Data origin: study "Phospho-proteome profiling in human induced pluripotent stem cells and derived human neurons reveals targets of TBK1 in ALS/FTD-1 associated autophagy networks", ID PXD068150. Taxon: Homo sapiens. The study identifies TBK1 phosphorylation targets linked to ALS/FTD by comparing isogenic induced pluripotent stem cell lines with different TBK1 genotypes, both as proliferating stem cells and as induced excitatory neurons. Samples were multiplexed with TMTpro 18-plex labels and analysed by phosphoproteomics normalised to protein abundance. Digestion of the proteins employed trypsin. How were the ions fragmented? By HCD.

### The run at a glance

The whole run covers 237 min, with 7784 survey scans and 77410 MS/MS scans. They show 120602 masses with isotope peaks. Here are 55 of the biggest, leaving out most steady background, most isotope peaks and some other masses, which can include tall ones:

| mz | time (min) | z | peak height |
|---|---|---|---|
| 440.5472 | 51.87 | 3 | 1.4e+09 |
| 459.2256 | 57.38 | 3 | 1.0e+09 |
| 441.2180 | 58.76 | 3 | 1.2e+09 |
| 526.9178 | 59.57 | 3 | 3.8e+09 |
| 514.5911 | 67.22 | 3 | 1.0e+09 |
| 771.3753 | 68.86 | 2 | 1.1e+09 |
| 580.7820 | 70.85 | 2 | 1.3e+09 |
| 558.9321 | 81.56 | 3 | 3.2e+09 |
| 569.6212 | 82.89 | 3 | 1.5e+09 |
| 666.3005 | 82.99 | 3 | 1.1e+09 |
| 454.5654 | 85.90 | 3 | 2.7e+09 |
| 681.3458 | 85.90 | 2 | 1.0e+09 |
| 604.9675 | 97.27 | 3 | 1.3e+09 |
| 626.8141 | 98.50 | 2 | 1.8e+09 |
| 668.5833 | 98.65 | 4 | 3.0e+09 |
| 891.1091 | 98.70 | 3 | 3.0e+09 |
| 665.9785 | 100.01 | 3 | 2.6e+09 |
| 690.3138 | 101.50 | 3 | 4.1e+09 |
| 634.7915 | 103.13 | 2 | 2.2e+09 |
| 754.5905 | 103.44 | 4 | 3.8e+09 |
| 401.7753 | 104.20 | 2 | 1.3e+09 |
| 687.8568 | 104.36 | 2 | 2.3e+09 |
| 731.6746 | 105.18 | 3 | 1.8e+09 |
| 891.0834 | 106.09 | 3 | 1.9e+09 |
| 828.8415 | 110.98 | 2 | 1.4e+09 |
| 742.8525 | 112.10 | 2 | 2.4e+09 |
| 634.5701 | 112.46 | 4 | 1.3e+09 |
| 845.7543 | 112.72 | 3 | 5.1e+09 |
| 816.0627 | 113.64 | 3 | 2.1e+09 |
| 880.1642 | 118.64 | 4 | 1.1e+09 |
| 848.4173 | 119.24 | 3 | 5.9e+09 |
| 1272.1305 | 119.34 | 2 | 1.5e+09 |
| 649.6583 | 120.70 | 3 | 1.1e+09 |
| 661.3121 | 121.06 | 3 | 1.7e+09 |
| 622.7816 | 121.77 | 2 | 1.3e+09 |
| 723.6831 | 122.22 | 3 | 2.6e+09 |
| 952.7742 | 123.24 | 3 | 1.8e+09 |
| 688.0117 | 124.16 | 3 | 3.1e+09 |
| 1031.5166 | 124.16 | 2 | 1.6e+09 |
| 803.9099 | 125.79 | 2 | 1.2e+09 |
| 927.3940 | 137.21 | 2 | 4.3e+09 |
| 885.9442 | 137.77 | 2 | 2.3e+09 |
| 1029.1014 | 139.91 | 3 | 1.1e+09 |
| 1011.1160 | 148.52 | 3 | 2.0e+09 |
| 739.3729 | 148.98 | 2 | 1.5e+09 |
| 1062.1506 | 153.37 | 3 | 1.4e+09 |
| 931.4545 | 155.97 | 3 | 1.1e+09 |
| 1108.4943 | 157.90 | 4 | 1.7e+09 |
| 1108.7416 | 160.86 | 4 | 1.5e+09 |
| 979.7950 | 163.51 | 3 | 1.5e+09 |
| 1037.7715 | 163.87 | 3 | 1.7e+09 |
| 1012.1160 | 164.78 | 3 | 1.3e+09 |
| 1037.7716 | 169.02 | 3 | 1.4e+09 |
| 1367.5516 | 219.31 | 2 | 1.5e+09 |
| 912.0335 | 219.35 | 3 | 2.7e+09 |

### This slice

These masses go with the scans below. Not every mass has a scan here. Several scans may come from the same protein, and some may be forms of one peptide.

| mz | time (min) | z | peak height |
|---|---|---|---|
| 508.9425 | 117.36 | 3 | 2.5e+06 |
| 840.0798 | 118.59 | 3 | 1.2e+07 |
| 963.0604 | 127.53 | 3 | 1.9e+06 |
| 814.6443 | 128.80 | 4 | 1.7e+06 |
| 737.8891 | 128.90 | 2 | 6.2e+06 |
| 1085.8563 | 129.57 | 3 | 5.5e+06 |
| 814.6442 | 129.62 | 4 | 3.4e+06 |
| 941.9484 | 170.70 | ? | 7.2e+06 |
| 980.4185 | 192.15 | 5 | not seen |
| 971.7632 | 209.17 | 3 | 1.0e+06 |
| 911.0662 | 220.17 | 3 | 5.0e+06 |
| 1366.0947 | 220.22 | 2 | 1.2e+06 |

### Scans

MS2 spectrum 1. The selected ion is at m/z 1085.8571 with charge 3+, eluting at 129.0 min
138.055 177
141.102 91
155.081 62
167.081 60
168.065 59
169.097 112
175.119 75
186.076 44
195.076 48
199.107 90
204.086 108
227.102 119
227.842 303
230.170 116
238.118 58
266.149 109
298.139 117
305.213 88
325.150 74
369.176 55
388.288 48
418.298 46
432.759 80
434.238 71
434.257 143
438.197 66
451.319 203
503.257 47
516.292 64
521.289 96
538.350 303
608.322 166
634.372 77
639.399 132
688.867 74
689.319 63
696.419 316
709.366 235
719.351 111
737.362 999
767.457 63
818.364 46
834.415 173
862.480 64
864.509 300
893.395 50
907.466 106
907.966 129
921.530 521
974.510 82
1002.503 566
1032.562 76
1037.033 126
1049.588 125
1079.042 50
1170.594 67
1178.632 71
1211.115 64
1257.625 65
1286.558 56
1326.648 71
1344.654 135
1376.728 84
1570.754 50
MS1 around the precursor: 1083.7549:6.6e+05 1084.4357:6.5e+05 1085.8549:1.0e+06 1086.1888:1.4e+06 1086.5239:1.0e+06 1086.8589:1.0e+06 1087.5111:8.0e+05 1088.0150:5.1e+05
Peptide call: [+304.2071]-ESSEPPAPASSPEAAS[+79.9663]PTEQGPAGTSK[+304.2071], very high
Ion assignments:
138.055 177 none
141.102 91 internal PA-CO
155.081 62 internal GP
167.081 60 none
168.065 59 none
169.097 112 internal PA
175.119 75 none
186.076 44 none
195.076 48 none
199.107 90 internal PT
204.086 108 none
227.102 119 internal EP
227.842 303 none
230.170 116 none
238.118 58 none
266.149 109 internal PPA
298.139 117 internal PEA
305.213 88 cleaved tag
325.150 74 none
369.176 55 internal PEAA
388.288 48 none
418.298 46 none
432.759 80 y6²⁺
434.238 71 internal PPAPA
434.257 143 b1
438.197 66 none
451.319 203 y1
503.257 47 none
516.292 64 y8-H2O²⁺
521.289 96 b2
538.350 303 y2
608.322 166 b3
634.372 77 none
639.399 132 y3
688.867 74 y11²⁺
689.319 63 none
696.419 316 y4
709.366 235 a4
719.351 111 b4-H2O
737.362 999 b4
767.457 63 y5
818.364 46 none
834.415 173 b5
862.480 64 none
864.509 300 y6
893.395 50 none
907.466 106 y16-H3PO4²⁺
907.966 129 y16-H3PO4²⁺+i
921.530 521 y7
974.510 82 a7
1002.503 566 b7
1032.562 76 y8-NH3
1037.033 126 none
1049.588 125 y8
1079.042 50 none
1170.594 67 b9
1178.632 71 y9
1211.115 64 y23-H3PO4²⁺
1257.625 65 b10
1286.558 56 none
1326.648 71 b11-H2O
1344.654 135 b11
1376.728 84 y11
1570.754 50 b13

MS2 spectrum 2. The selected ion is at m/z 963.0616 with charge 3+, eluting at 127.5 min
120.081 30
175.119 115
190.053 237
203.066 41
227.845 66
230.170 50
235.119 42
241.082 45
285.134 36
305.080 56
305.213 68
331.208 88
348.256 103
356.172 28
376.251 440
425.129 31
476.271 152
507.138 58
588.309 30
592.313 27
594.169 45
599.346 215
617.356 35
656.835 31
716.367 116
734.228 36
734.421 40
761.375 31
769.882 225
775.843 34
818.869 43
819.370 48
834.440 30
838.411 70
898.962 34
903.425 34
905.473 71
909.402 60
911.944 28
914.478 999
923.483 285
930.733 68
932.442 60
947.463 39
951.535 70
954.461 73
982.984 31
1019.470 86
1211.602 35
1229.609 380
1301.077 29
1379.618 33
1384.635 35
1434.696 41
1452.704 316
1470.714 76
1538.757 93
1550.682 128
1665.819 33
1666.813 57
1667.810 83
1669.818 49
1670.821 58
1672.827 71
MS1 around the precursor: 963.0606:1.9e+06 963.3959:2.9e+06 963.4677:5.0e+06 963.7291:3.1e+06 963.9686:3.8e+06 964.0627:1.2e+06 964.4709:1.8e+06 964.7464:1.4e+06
Peptide call: [+42.0106]-M[+15.9949]DSDSC[+57.0215]AAAFHPEEYS[+79.9663]PSC[+57.0215]K[+304.2071]R, very high
Ion assignments:
120.081 30 immonium F
175.119 115 y1
190.053 237 b1
203.066 41 none
227.845 66 none
230.170 50 none
235.119 42 none
241.082 45 b2-CH4SO
285.134 36 none
305.080 56 b2
305.213 68 cleaved tag
331.208 88 none
348.256 103 none
356.172 28 internal AFH
376.251 440 none
425.129 31 none
476.271 152 y5²⁺
507.138 58 b4
588.309 30 none
592.313 27 y7-H3PO4²⁺
594.169 45 b5
599.346 215 none
617.356 35 none
656.835 31 y8-H3PO4²⁺
716.367 116 none
734.228 36 none
734.421 40 none
761.375 31 none
769.882 225 y10-H3PO4²⁺
775.843 34 none
818.869 43 y10²⁺
819.370 48 y10²⁺+i
834.440 30 none
838.411 70 y11-H3PO4²⁺
898.962 34 none
903.425 34 none
905.473 71 none
909.402 60 none
911.944 28 y12-H3PO4²⁺
914.478 999 none
923.483 285 none
930.733 68 none
932.442 60 none
947.463 39 y13-H3PO4²⁺
951.535 70 y5
954.461 73 none
982.984 31 y14-H3PO4²⁺
1019.470 86 none
1211.602 35 none
1229.609 380 none
1301.077 29 none
1379.618 33 none
1384.635 35 none
1434.696 41 none
1452.704 316 none
1470.714 76 none
1538.757 93 y10-H3PO4
1550.682 128 none
1665.819 33 none
1666.813 57 none
1667.810 83 none
1669.818 49 none
1670.821 58 none
1672.827 71 none

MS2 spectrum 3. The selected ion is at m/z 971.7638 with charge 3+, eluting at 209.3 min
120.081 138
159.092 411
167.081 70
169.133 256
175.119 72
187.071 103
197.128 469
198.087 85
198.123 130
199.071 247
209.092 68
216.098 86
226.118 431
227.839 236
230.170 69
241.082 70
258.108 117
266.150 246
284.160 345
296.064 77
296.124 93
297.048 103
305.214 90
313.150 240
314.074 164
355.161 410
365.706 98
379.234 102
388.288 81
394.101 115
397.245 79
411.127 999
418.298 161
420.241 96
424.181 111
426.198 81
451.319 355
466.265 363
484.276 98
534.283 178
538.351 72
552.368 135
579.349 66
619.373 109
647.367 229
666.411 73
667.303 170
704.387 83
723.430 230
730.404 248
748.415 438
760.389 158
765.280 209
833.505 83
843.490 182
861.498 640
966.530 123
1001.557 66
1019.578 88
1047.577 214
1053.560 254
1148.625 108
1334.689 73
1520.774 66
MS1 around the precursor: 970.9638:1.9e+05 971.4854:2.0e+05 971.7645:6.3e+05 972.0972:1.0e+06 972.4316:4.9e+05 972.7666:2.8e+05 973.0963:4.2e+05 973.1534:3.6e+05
Peptide call: [+304.2071]-DNLTLWTADNAGEEGGEAPQEPQS[+79.9663], high
Ion assignments:
120.081 138 none
159.092 411 immonium W
167.081 70 none
169.133 256 none
175.119 72 none
187.071 103 internal AD
197.128 469 none
198.087 85 none
198.123 130 internal PQ-CO
199.071 247 none
209.092 68 none
216.098 86 y2-H3PO4
226.118 431 internal PQ
227.839 236 none
230.170 69 none
241.082 70 none
258.108 117 internal QE
266.150 246 none
284.160 345 none
296.064 77 y2-H2O
296.124 93 none
297.048 103 y2-NH3
305.214 90 cleaved tag
313.150 240 y3-H3PO4
314.074 164 y2
355.161 410 internal PQE
365.706 98 none
379.234 102 none
388.288 81 none
394.101 115 y3-NH3
397.245 79 none
411.127 999 y3
418.298 161 none
420.241 96 b1
424.181 111 none
426.198 81 internal EAPQ
451.319 355 none
466.265 363 none
484.276 98 none
534.283 178 b2
538.351 72 none
552.368 135 none
579.349 66 none
619.373 109 a3
647.367 229 b3
666.411 73 none
667.303 170 y6-H3PO4
704.387 83 none
723.430 230 none
730.404 248 b4-H2O
748.415 438 b4
760.389 158 none
765.280 209 y6
833.505 83 a5
843.490 182 b5-H2O
861.498 640 b5
966.530 123 none
1001.557 66 none
1019.578 88 a6
1047.577 214 b6
1053.560 254 none
1148.625 108 b7
1334.689 73 b9
1520.774 66 none

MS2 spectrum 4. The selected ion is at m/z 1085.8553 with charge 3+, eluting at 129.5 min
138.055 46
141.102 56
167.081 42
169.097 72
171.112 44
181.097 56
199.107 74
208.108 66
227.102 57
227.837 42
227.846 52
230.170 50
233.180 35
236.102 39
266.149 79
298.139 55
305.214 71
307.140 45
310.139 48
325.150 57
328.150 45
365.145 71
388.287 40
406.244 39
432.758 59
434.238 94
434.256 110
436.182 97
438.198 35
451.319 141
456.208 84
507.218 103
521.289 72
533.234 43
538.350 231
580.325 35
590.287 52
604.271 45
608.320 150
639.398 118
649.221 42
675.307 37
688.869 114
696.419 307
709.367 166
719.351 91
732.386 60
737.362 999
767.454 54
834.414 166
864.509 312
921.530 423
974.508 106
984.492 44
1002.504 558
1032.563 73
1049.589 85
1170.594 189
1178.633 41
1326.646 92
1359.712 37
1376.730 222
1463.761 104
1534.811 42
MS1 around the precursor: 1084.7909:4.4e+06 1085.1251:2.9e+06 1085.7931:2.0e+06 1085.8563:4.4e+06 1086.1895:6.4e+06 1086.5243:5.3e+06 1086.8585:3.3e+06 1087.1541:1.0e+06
The same precursor as scan 1. A modification may sit on another residue here, which would move the fragments between the two sites. Shared peaks include scan 1's y5, y6, y6²⁺, y7, y8, y9, y11 and y11²⁺.
Peptide call: [+304.2071]-ESSEPPAPASS[+79.9663]PEAASPTEQGPAGTSK[+304.2071], high; alternatively [+304.2071]-ESSEPPAPAS[+79.9663]SPEAASPTEQGPAGTSK[+304.2071], very low
Ion assignments for the first candidate:
138.055 46 none
141.102 56 internal PA-CO
167.081 42 none
169.097 72 internal PA
171.112 44 internal PT-CO
181.097 56 internal PT-H2O
199.107 74 internal PT
208.108 66 none
227.102 57 internal EP
227.837 42 none
227.846 52 none
230.170 50 none
233.180 35 none
236.102 39 none
266.149 79 internal PPA
298.139 55 internal PEA
305.214 71 cleaved tag
307.140 45 none
310.139 48 internal PTE-H2O
325.150 57 none
328.150 45 internal PTE
365.145 71 none
388.287 40 none
406.244 39 none
432.758 59 y6²⁺
434.238 94 internal PPAPA
434.256 110 b1
436.182 97 none
438.198 35 none
451.319 141 y1
456.208 84 internal PTEQ
507.218 103 none
521.289 72 b2
533.234 43 none
538.350 231 y2
580.325 35 a3
590.287 52 none
604.271 45 none
608.320 150 b3
639.398 118 y3
649.221 42 internal PASS[+79.9663]PE
675.307 37 none
688.869 114 y11²⁺
696.419 307 y4
709.367 166 a4
719.351 91 b4-H2O
732.386 60 y12²⁺
737.362 999 b4
767.454 54 y5
834.414 166 b5
864.509 312 y6
921.530 423 y7
974.508 106 a7
984.492 44 b7-H2O
1002.504 558 b7
1032.563 73 y8-NH3
1049.589 85 y8
1170.594 189 b9
1178.633 41 y9
1326.646 92 b11-H3PO4
1359.712 37 y11-NH3
1376.730 222 y11
1463.761 104 y12
1534.811 42 y13

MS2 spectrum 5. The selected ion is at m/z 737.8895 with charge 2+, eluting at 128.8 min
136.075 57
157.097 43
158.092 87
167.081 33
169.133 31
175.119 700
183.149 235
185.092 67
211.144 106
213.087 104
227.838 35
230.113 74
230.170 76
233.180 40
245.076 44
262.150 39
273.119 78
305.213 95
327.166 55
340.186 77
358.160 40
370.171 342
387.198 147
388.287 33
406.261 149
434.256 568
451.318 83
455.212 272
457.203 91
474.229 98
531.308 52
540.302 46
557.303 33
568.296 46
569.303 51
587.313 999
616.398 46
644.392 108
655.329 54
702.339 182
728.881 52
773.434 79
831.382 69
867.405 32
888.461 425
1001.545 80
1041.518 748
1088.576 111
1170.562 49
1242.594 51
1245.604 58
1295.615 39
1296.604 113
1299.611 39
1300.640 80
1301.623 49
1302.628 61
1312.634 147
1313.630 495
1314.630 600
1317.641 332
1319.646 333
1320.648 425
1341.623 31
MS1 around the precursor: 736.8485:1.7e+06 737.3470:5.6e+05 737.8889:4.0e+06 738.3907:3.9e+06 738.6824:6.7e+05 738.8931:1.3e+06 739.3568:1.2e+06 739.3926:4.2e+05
Peptide call: [+304.2071]-EPIEDLSPDR, very high
Ion assignments:
136.075 57 none
157.097 43 internal SP-CO
158.092 87 y1-NH3
167.081 33 internal SP-H2O
169.133 31 none
175.119 700 y1
183.149 235 internal PI-CO
185.092 67 internal SP
211.144 106 internal PI
213.087 104 internal PD
227.838 35 none
230.113 74 none
230.170 76 none
233.180 40 none
245.076 44 internal ED
262.150 39 none
273.119 78 y2-NH3
305.213 95 cleaved tag
327.166 55 none
340.186 77 internal PIE
358.160 40 internal IED
370.171 342 y3-NH3
387.198 147 y3
388.287 33 none
406.261 149 a1
434.256 568 b1
451.318 83 none
455.212 272 internal PIED
457.203 91 y4-NH3
474.229 98 y4
531.308 52 b2
540.302 46 none
557.303 33 none
568.296 46 internal PIEDL
569.303 51 y5-H2O
587.313 999 y5
616.398 46 a3
644.392 108 b3
655.329 54 internal PIEDLS
702.339 182 y6
728.881 52 precursor-H2O²⁺
773.434 79 b4
831.382 69 y7
867.405 32 none
888.461 425 b5
1001.545 80 b6
1041.518 748 y9
1088.576 111 b7
1170.562 49 none
1242.594 51 none
1245.604 58 none
1295.615 39 none
1296.604 113 none
1299.611 39 none
1300.640 80 none
1301.623 49 none
1302.628 61 none
1312.634 147 none
1313.630 495 none
1314.630 600 none
1317.641 332 none
1319.646 333 none
1320.648 425 none
1341.623 31 none

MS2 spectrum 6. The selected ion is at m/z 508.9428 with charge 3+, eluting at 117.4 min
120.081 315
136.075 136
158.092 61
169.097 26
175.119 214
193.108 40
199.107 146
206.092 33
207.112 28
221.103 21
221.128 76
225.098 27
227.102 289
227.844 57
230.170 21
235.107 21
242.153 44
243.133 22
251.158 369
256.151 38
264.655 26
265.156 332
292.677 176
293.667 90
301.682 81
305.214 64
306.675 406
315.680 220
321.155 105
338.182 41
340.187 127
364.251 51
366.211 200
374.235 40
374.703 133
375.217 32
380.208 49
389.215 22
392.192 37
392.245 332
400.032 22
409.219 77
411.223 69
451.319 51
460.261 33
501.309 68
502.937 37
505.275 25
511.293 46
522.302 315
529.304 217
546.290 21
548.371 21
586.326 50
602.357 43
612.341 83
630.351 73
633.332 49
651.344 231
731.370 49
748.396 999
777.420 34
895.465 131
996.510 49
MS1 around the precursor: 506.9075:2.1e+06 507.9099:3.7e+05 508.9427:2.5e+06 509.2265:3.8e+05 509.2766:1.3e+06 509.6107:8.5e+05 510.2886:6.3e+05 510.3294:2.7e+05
Peptide call: [+304.2071]-SHTFPELAYR, very high
Ion assignments:
120.081 315 immonium F
136.075 136 immonium Y
158.092 61 y1-NH3
169.097 26 none
175.119 214 y1
193.108 40 none
199.107 146 internal PE-CO
206.092 33 none
207.112 28 internal AY-CO
221.103 21 none
221.128 76 none
225.098 27 none
227.102 289 internal PE
227.844 57 none
230.170 21 none
235.107 21 internal AY
242.153 44 none
243.133 22 internal EL
251.158 369 none
256.151 38 b2-H2O²⁺
264.655 26 none
265.156 332 b2²⁺
292.677 176 none
293.667 90 none
301.682 81 none
305.214 64 cleaved tag
306.675 406 b3-H2O²⁺
315.680 220 b3²⁺
321.155 105 y2-NH3
338.182 41 y2
340.187 127 internal PEL
364.251 51 a1
366.211 200 none
374.235 40 none
374.703 133 y6²⁺
375.217 32 none
380.208 49 b4-H2O²⁺
389.215 22 b4²⁺
392.192 37 y3-NH3
392.245 332 b1
400.032 22 none
409.219 77 y3
411.223 69 internal PELA
451.319 51 none
460.261 33 none
501.309 68 a2
502.937 37 precursor-H2O³⁺
505.275 25 y4-NH3
511.293 46 b2-H2O
522.302 315 y4
529.304 217 b2
546.290 21 none
548.371 21 none
586.326 50 none
602.357 43 a3
612.341 83 b3-H2O
630.351 73 b3
633.332 49 y5-H2O
651.344 231 y5
731.370 49 y6-NH3
748.396 999 y6
777.420 34 b4
895.465 131 y7
996.510 49 y8

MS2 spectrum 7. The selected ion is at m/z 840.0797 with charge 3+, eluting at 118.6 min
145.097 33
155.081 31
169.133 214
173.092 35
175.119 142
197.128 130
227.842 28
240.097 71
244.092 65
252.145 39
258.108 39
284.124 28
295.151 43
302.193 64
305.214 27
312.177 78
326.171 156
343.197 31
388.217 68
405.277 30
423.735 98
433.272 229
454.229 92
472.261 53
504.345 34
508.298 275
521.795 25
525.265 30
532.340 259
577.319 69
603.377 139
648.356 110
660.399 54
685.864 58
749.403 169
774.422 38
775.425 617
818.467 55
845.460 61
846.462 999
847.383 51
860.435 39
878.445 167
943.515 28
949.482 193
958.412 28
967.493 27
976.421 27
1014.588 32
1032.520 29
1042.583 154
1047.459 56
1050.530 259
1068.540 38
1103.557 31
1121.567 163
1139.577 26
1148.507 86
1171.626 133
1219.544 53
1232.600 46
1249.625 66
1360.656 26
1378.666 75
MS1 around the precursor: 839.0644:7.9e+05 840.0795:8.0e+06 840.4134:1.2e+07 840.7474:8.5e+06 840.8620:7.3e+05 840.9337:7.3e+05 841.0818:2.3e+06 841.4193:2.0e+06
Peptide call: [+304.2071]-QVAGDAPVEQATAETAS[+79.9663]PVHR, very high
Ion assignments:
145.097 33 internal AT-CO
155.081 31 internal AT-H2O
169.133 214 internal PV-CO
173.092 35 internal AT
175.119 142 y1
197.128 130 internal PV
227.842 28 none
240.097 71 internal EQ-H2O
244.092 65 internal AGD
252.145 39 none
258.108 39 internal EQ
284.124 28 internal DAP
295.151 43 y2-NH3
302.193 64 none
305.214 27 cleaved tag
312.177 78 y2
326.171 156 internal PVE
343.197 31 none
388.217 68 none
405.277 30 a1
423.735 98 none
433.272 229 b1
454.229 92 internal PVEQ
472.261 53 none
504.345 34 a2
508.298 275 y4
521.795 25 none
525.265 30 internal PVEQA
532.340 259 b2
577.319 69 y5-H3PO4
603.377 139 b3
648.356 110 y6-H3PO4
660.399 54 b4
685.864 58 none
749.403 169 y7-H3PO4
774.422 38 none
775.425 617 b5
818.467 55 a6
845.460 61 none
846.462 999 b6
847.383 51 y7
860.435 39 none
878.445 167 y8-H3PO4
943.515 28 b7
949.482 193 y9-H3PO4
958.412 28 y8-H2O
967.493 27 none
976.421 27 y8
1014.588 32 a8
1032.520 29 none
1042.583 154 b8
1047.459 56 y9
1050.530 259 y10-H3PO4
1068.540 38 none
1103.557 31 none
1121.567 163 y11-H3PO4
1139.577 26 none
1148.507 86 y10
1171.626 133 b9
1219.544 53 y11
1232.600 46 none
1249.625 66 y12-H3PO4
1360.656 26 none
1378.666 75 y13-H3PO4

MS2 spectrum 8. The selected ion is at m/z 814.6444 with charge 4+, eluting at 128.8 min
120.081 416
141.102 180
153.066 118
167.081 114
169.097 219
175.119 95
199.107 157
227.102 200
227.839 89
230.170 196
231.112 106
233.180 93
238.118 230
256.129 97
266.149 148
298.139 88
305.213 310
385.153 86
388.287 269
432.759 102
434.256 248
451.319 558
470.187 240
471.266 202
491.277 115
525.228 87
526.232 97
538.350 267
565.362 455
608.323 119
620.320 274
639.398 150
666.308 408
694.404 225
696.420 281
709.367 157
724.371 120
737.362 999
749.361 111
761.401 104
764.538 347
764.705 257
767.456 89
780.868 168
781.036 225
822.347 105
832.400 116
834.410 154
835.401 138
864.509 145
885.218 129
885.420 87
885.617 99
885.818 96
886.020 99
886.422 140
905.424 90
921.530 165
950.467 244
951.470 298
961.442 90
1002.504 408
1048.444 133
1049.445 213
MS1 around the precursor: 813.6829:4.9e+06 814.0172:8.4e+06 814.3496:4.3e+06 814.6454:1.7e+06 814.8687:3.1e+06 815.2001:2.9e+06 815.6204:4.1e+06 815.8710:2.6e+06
Peptide call: [+304.2071]-ESSEPPAPASS[+79.9663]PEAASPTEQGPAGTSK[+304.2071], low; alternatively [+304.2071]-ESSEPPAPASSPEAAS[+79.9663]PTEQGPAGTSK[+304.2071], very low; alternatively [+304.2071]-ESSEPPAPAS[+79.9663]SPEAASPTEQGPAGTSK[+304.2071], very low
Ion assignments for the first candidate:
120.081 416 none
141.102 180 none
153.066 118 none
167.081 114 none
169.097 219 none
175.119 95 none
199.107 157 none
227.102 200 none
227.839 89 none
230.170 196 none
231.112 106 none
233.180 93 none
238.118 230 internal PAS-H2O
256.129 97 internal PAS
266.149 148 internal PPA
298.139 88 internal PEA
305.213 310 cleaved tag
385.153 86 none
388.287 269 none
432.759 102 y6²⁺
434.256 248 b1
451.319 558 y1
470.187 240 none
471.266 202 none
491.277 115 none
525.228 87 none
526.232 97 none
538.350 267 y2
565.362 455 none
608.323 119 b3
620.320 274 none
639.398 150 y3
666.308 408 none
694.404 225 none
696.420 281 y4
709.367 157 a4
724.371 120 none
737.362 999 b4
749.361 111 none
761.401 104 none
764.538 347 none
764.705 257 none
767.456 89 y5
780.868 168 none
781.036 225 none
822.347 105 none
832.400 116 none
834.410 154 b5
835.401 138 none
864.509 145 y6
885.218 129 none
885.420 87 none
885.617 99 none
885.818 96 none
886.020 99 none
886.422 140 none
905.424 90 none
921.530 165 y7
950.467 244 none
951.470 298 none
961.442 90 none
1002.504 408 b7
1048.444 133 none
1049.445 213 none

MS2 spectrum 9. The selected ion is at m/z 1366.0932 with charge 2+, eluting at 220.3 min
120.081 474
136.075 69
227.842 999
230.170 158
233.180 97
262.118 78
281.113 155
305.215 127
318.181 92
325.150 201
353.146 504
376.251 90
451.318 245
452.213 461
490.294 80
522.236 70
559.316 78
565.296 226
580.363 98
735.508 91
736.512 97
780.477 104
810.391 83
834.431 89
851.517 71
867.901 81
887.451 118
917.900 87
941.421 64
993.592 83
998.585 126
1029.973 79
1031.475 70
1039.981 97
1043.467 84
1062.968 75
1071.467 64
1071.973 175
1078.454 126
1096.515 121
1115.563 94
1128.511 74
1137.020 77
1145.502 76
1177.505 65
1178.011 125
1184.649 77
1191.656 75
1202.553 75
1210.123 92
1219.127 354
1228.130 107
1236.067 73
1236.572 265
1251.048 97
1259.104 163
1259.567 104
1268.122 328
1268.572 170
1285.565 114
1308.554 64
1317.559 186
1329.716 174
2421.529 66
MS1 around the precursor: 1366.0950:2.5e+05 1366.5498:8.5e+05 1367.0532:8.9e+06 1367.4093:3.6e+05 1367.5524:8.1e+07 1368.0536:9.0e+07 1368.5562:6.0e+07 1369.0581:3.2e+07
Peptide call: [+304.2071]-ANS[+79.9663]GGVDLDS[+79.9663]S[+79.9663]GEFASIEK[+304.2071], high
Ion assignments:
120.081 474 immonium F
136.075 69 none
227.842 999 none
230.170 158 none
233.180 97 none
262.118 78 none
281.113 155 none
305.215 127 cleaved tag
318.181 92 none
325.150 201 none
353.146 504 none
376.251 90 b1
451.318 245 y1
452.213 461 none
490.294 80 b2
522.236 70 none
559.316 78 b3-H3PO4
565.296 226 none
580.363 98 y2
735.508 91 none
736.512 97 none
780.477 104 y4
810.391 83 none
834.431 89 none
851.517 71 y5
867.901 81 none
887.451 118 b7-H3PO4
917.900 87 none
941.421 64 none
993.592 83 none
998.585 126 y6
1029.973 79 none
1031.475 70 none
1039.981 97 none
1043.467 84 none
1062.968 75 none
1071.467 64 none
1071.973 175 none
1078.454 126 none
1096.515 121 none
1115.563 94 b9-H3PO4
1128.511 74 none
1137.020 77 none
1145.502 76 none
1177.505 65 none
1178.011 125 none
1184.649 77 y8
1191.656 75 none
1202.553 75 none
1210.123 92 none
1219.127 354 none
1228.130 107 none
1236.067 73 none
1236.572 265 none
1251.048 97 none
1259.104 163 none
1259.567 104 none
1268.122 328 none
1268.572 170 none
1285.565 114 none
1308.554 64 none
1317.559 186 none
1329.716 174 none
2421.529 66 none

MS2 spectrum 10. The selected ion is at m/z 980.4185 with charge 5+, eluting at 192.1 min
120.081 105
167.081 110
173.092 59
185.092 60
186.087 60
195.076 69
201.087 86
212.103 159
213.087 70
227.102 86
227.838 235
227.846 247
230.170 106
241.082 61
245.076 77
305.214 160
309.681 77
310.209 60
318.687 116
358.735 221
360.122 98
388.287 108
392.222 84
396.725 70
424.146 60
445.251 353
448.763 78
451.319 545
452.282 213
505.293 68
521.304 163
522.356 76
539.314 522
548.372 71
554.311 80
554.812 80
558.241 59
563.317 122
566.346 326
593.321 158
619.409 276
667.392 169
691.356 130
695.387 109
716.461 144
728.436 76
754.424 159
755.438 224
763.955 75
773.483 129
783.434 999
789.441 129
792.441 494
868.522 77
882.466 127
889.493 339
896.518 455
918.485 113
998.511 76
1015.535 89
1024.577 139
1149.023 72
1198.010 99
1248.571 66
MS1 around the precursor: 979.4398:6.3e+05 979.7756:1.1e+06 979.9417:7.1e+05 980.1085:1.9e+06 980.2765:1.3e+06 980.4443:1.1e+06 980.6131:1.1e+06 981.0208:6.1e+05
Peptide call: [+304.2071]-FSPFLQT[+79.9663]AEDNTQDEVAGAPADHHGPS[+79.9663]DEEQGS[+79.9663]PPEDK[+304.2071], low; alternatively [+304.2071]-FSPFLQTAEDNT[+79.9663]QDEVAGAPADHHGPS[+79.9663]DEEQGS[+79.9663]PPEDK[+304.2071], very low; alternatively [+304.2071]-FSPFLQT[+79.9663]AEDNT[+79.9663]QDEVAGAPADHHGPSDEEQGS[+79.9663]PPEDK[+304.2071], very low
Ion assignments for the first candidate:
120.081 105 immonium F
167.081 110 internal SP-H2O
173.092 59 internal AE-CO
185.092 60 internal SP
186.087 60 internal QG
195.076 69 none
201.087 86 internal AE
212.103 159 none
213.087 70 none
227.102 86 internal PE
227.838 235 none
227.846 247 none
230.170 106 none
241.082 61 none
245.076 77 internal ED
305.214 160 cleaved tag
309.681 77 none
310.209 60 none
318.687 116 none
358.735 221 none
360.122 98 none
388.287 108 none
392.222 84 none
396.725 70 y4²⁺
424.146 60 none
445.251 353 y5²⁺
448.763 78 none
451.319 545 y1
452.282 213 b1
505.293 68 none
521.304 163 b2-H2O
522.356 76 none
539.314 522 b2
548.372 71 none
554.311 80 none
554.812 80 none
558.241 59 internal PADHH
563.317 122 none
566.346 326 y2
593.321 158 none
619.409 276 none
667.392 169 none
691.356 130 none
695.387 109 y3
716.461 144 none
728.436 76 none
754.424 159 none
755.438 224 a4
763.955 75 none
773.483 129 none
783.434 999 b4
789.441 129 none
792.441 494 y4
868.522 77 a5
882.466 127 none
889.493 339 y5
896.518 455 b5
918.485 113 none
998.511 76 none
1015.535 89 y7-H3PO4
1024.577 139 b6
1149.023 72 none
1198.010 99 y19-H3PO4²⁺
1248.571 66 none

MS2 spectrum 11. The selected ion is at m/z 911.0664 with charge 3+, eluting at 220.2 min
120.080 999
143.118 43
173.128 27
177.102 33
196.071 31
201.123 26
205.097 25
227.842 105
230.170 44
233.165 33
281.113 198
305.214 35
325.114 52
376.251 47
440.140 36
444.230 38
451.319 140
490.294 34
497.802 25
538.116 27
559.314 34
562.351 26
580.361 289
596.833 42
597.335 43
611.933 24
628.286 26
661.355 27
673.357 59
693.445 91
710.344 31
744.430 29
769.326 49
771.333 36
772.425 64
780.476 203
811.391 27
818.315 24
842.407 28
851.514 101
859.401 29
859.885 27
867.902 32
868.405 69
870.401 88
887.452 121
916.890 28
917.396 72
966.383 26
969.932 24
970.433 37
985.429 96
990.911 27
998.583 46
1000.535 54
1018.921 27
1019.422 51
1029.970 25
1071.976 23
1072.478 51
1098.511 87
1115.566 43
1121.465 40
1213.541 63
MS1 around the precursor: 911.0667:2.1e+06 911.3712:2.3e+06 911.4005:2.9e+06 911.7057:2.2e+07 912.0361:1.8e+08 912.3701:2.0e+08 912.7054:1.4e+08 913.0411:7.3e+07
Same neutral mass as scan 9, in a different charge state and at about the same time. Recurring here: that scan's b1, b2, y1, y2, y4, y5 and y6.
Peptide call: [+304.2071]-ANS[+79.9663]GGVDLDS[+79.9663]S[+79.9663]GEFASIEK[+304.2071], very high
Ion assignments:
120.080 999 immonium F
143.118 43 none
173.128 27 internal SI-CO
177.102 33 none
196.071 31 none
201.123 26 internal SI
205.097 25 none
227.842 105 none
230.170 44 none
233.165 33 none
281.113 198 none
305.214 35 cleaved tag
325.114 52 none
376.251 47 b1
440.140 36 none
444.230 38 none
451.319 140 y1
490.294 34 b2
497.802 25 none
538.116 27 none
559.314 34 b3-H3PO4
562.351 26 y2-H2O
580.361 289 y2
596.833 42 none
597.335 43 none
611.933 24 none
628.286 26 none
661.355 27 none
673.357 59 b5-H3PO4
693.445 91 y3
710.344 31 none
744.430 29 none
769.326 49 none
771.333 36 b5
772.425 64 b6-H3PO4
780.476 203 y4
811.391 27 none
818.315 24 none
842.407 28 a6
851.514 101 y5
859.401 29 none
859.885 27 none
867.902 32 none
868.405 69 none
870.401 88 b6
887.452 121 b7-H3PO4
916.890 28 none
917.396 72 none
966.383 26 none
969.932 24 none
970.433 37 none
985.429 96 b7
990.911 27 none
998.583 46 y6
1000.535 54 b8-H3PO4
1018.921 27 none
1019.422 51 none
1029.970 25 none
1071.976 23 none
1072.478 51 none
1098.511 87 b8
1115.566 43 b9-H3PO4
1121.465 40 none
1213.541 63 b9

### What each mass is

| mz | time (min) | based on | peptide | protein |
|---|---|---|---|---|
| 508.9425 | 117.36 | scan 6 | [+304.2071]-SHTFPELAYR | FARSB |
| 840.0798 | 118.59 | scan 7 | [+304.2071]-QVAGDAPVEQATAETAS[+79.9663]PVHR | RREB1 |
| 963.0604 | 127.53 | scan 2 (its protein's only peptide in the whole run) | [+42.0106]-M[+15.9949]DSDSC[+57.0215]AAAFHPEEYS[+79.9663]PSC[+57.0215]K[+304.2071]R | PHF13 (rests on one peptide) |
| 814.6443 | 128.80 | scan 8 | [+304.2071]-ESSEPPAPASS[+79.9663]PEAASPTEQGPAGTSK[+304.2071] (site uncertain) | RREB1 |
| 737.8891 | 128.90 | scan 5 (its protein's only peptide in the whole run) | [+304.2071]-EPIEDLSPDR | ATP13A1 (rests on one peptide) |
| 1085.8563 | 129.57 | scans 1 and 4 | [+304.2071]-ESSEPPAPASSPEAAS[+79.9663]PTEQGPAGTSK[+304.2071] | RREB1 |
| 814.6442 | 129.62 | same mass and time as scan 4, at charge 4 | [+304.2071]-ESSEPPAPASS[+79.9663]PEAASPTEQGPAGTSK[+304.2071] (site uncertain) | RREB1 |
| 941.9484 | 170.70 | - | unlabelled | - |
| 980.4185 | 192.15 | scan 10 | [+304.2071]-FSPFLQT[+79.9663]AEDNTQDEVAGAPADHHGPS[+79.9663]DEEQGS[+79.9663]PPEDK[+304.2071] (only a guess) | RREB1, if the peptide is right |
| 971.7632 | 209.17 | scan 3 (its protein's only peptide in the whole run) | [+304.2071]-DNLTLWTADNAGEEGGEAPQEPQS[+79.9663] | SFN (rests on one peptide) |
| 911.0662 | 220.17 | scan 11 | [+304.2071]-ANS[+79.9663]GGVDLDS[+79.9663]S[+79.9663]GEFASIEK[+304.2071] | RREB1 |
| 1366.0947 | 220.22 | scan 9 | [+304.2071]-ANS[+79.9663]GGVDLDS[+79.9663]S[+79.9663]GEFASIEK[+304.2071] | RREB1 |

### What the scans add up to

- Scans 1, 4, 7, 8, 9 and 11: 3 peptides of Ras-responsive element-binding protein 1 (RREB1, Q92766). These scans cover residues 1125-1151, 1165-1183 and 1304-1324 of its 1687 residues. Scan 10 may belong here too.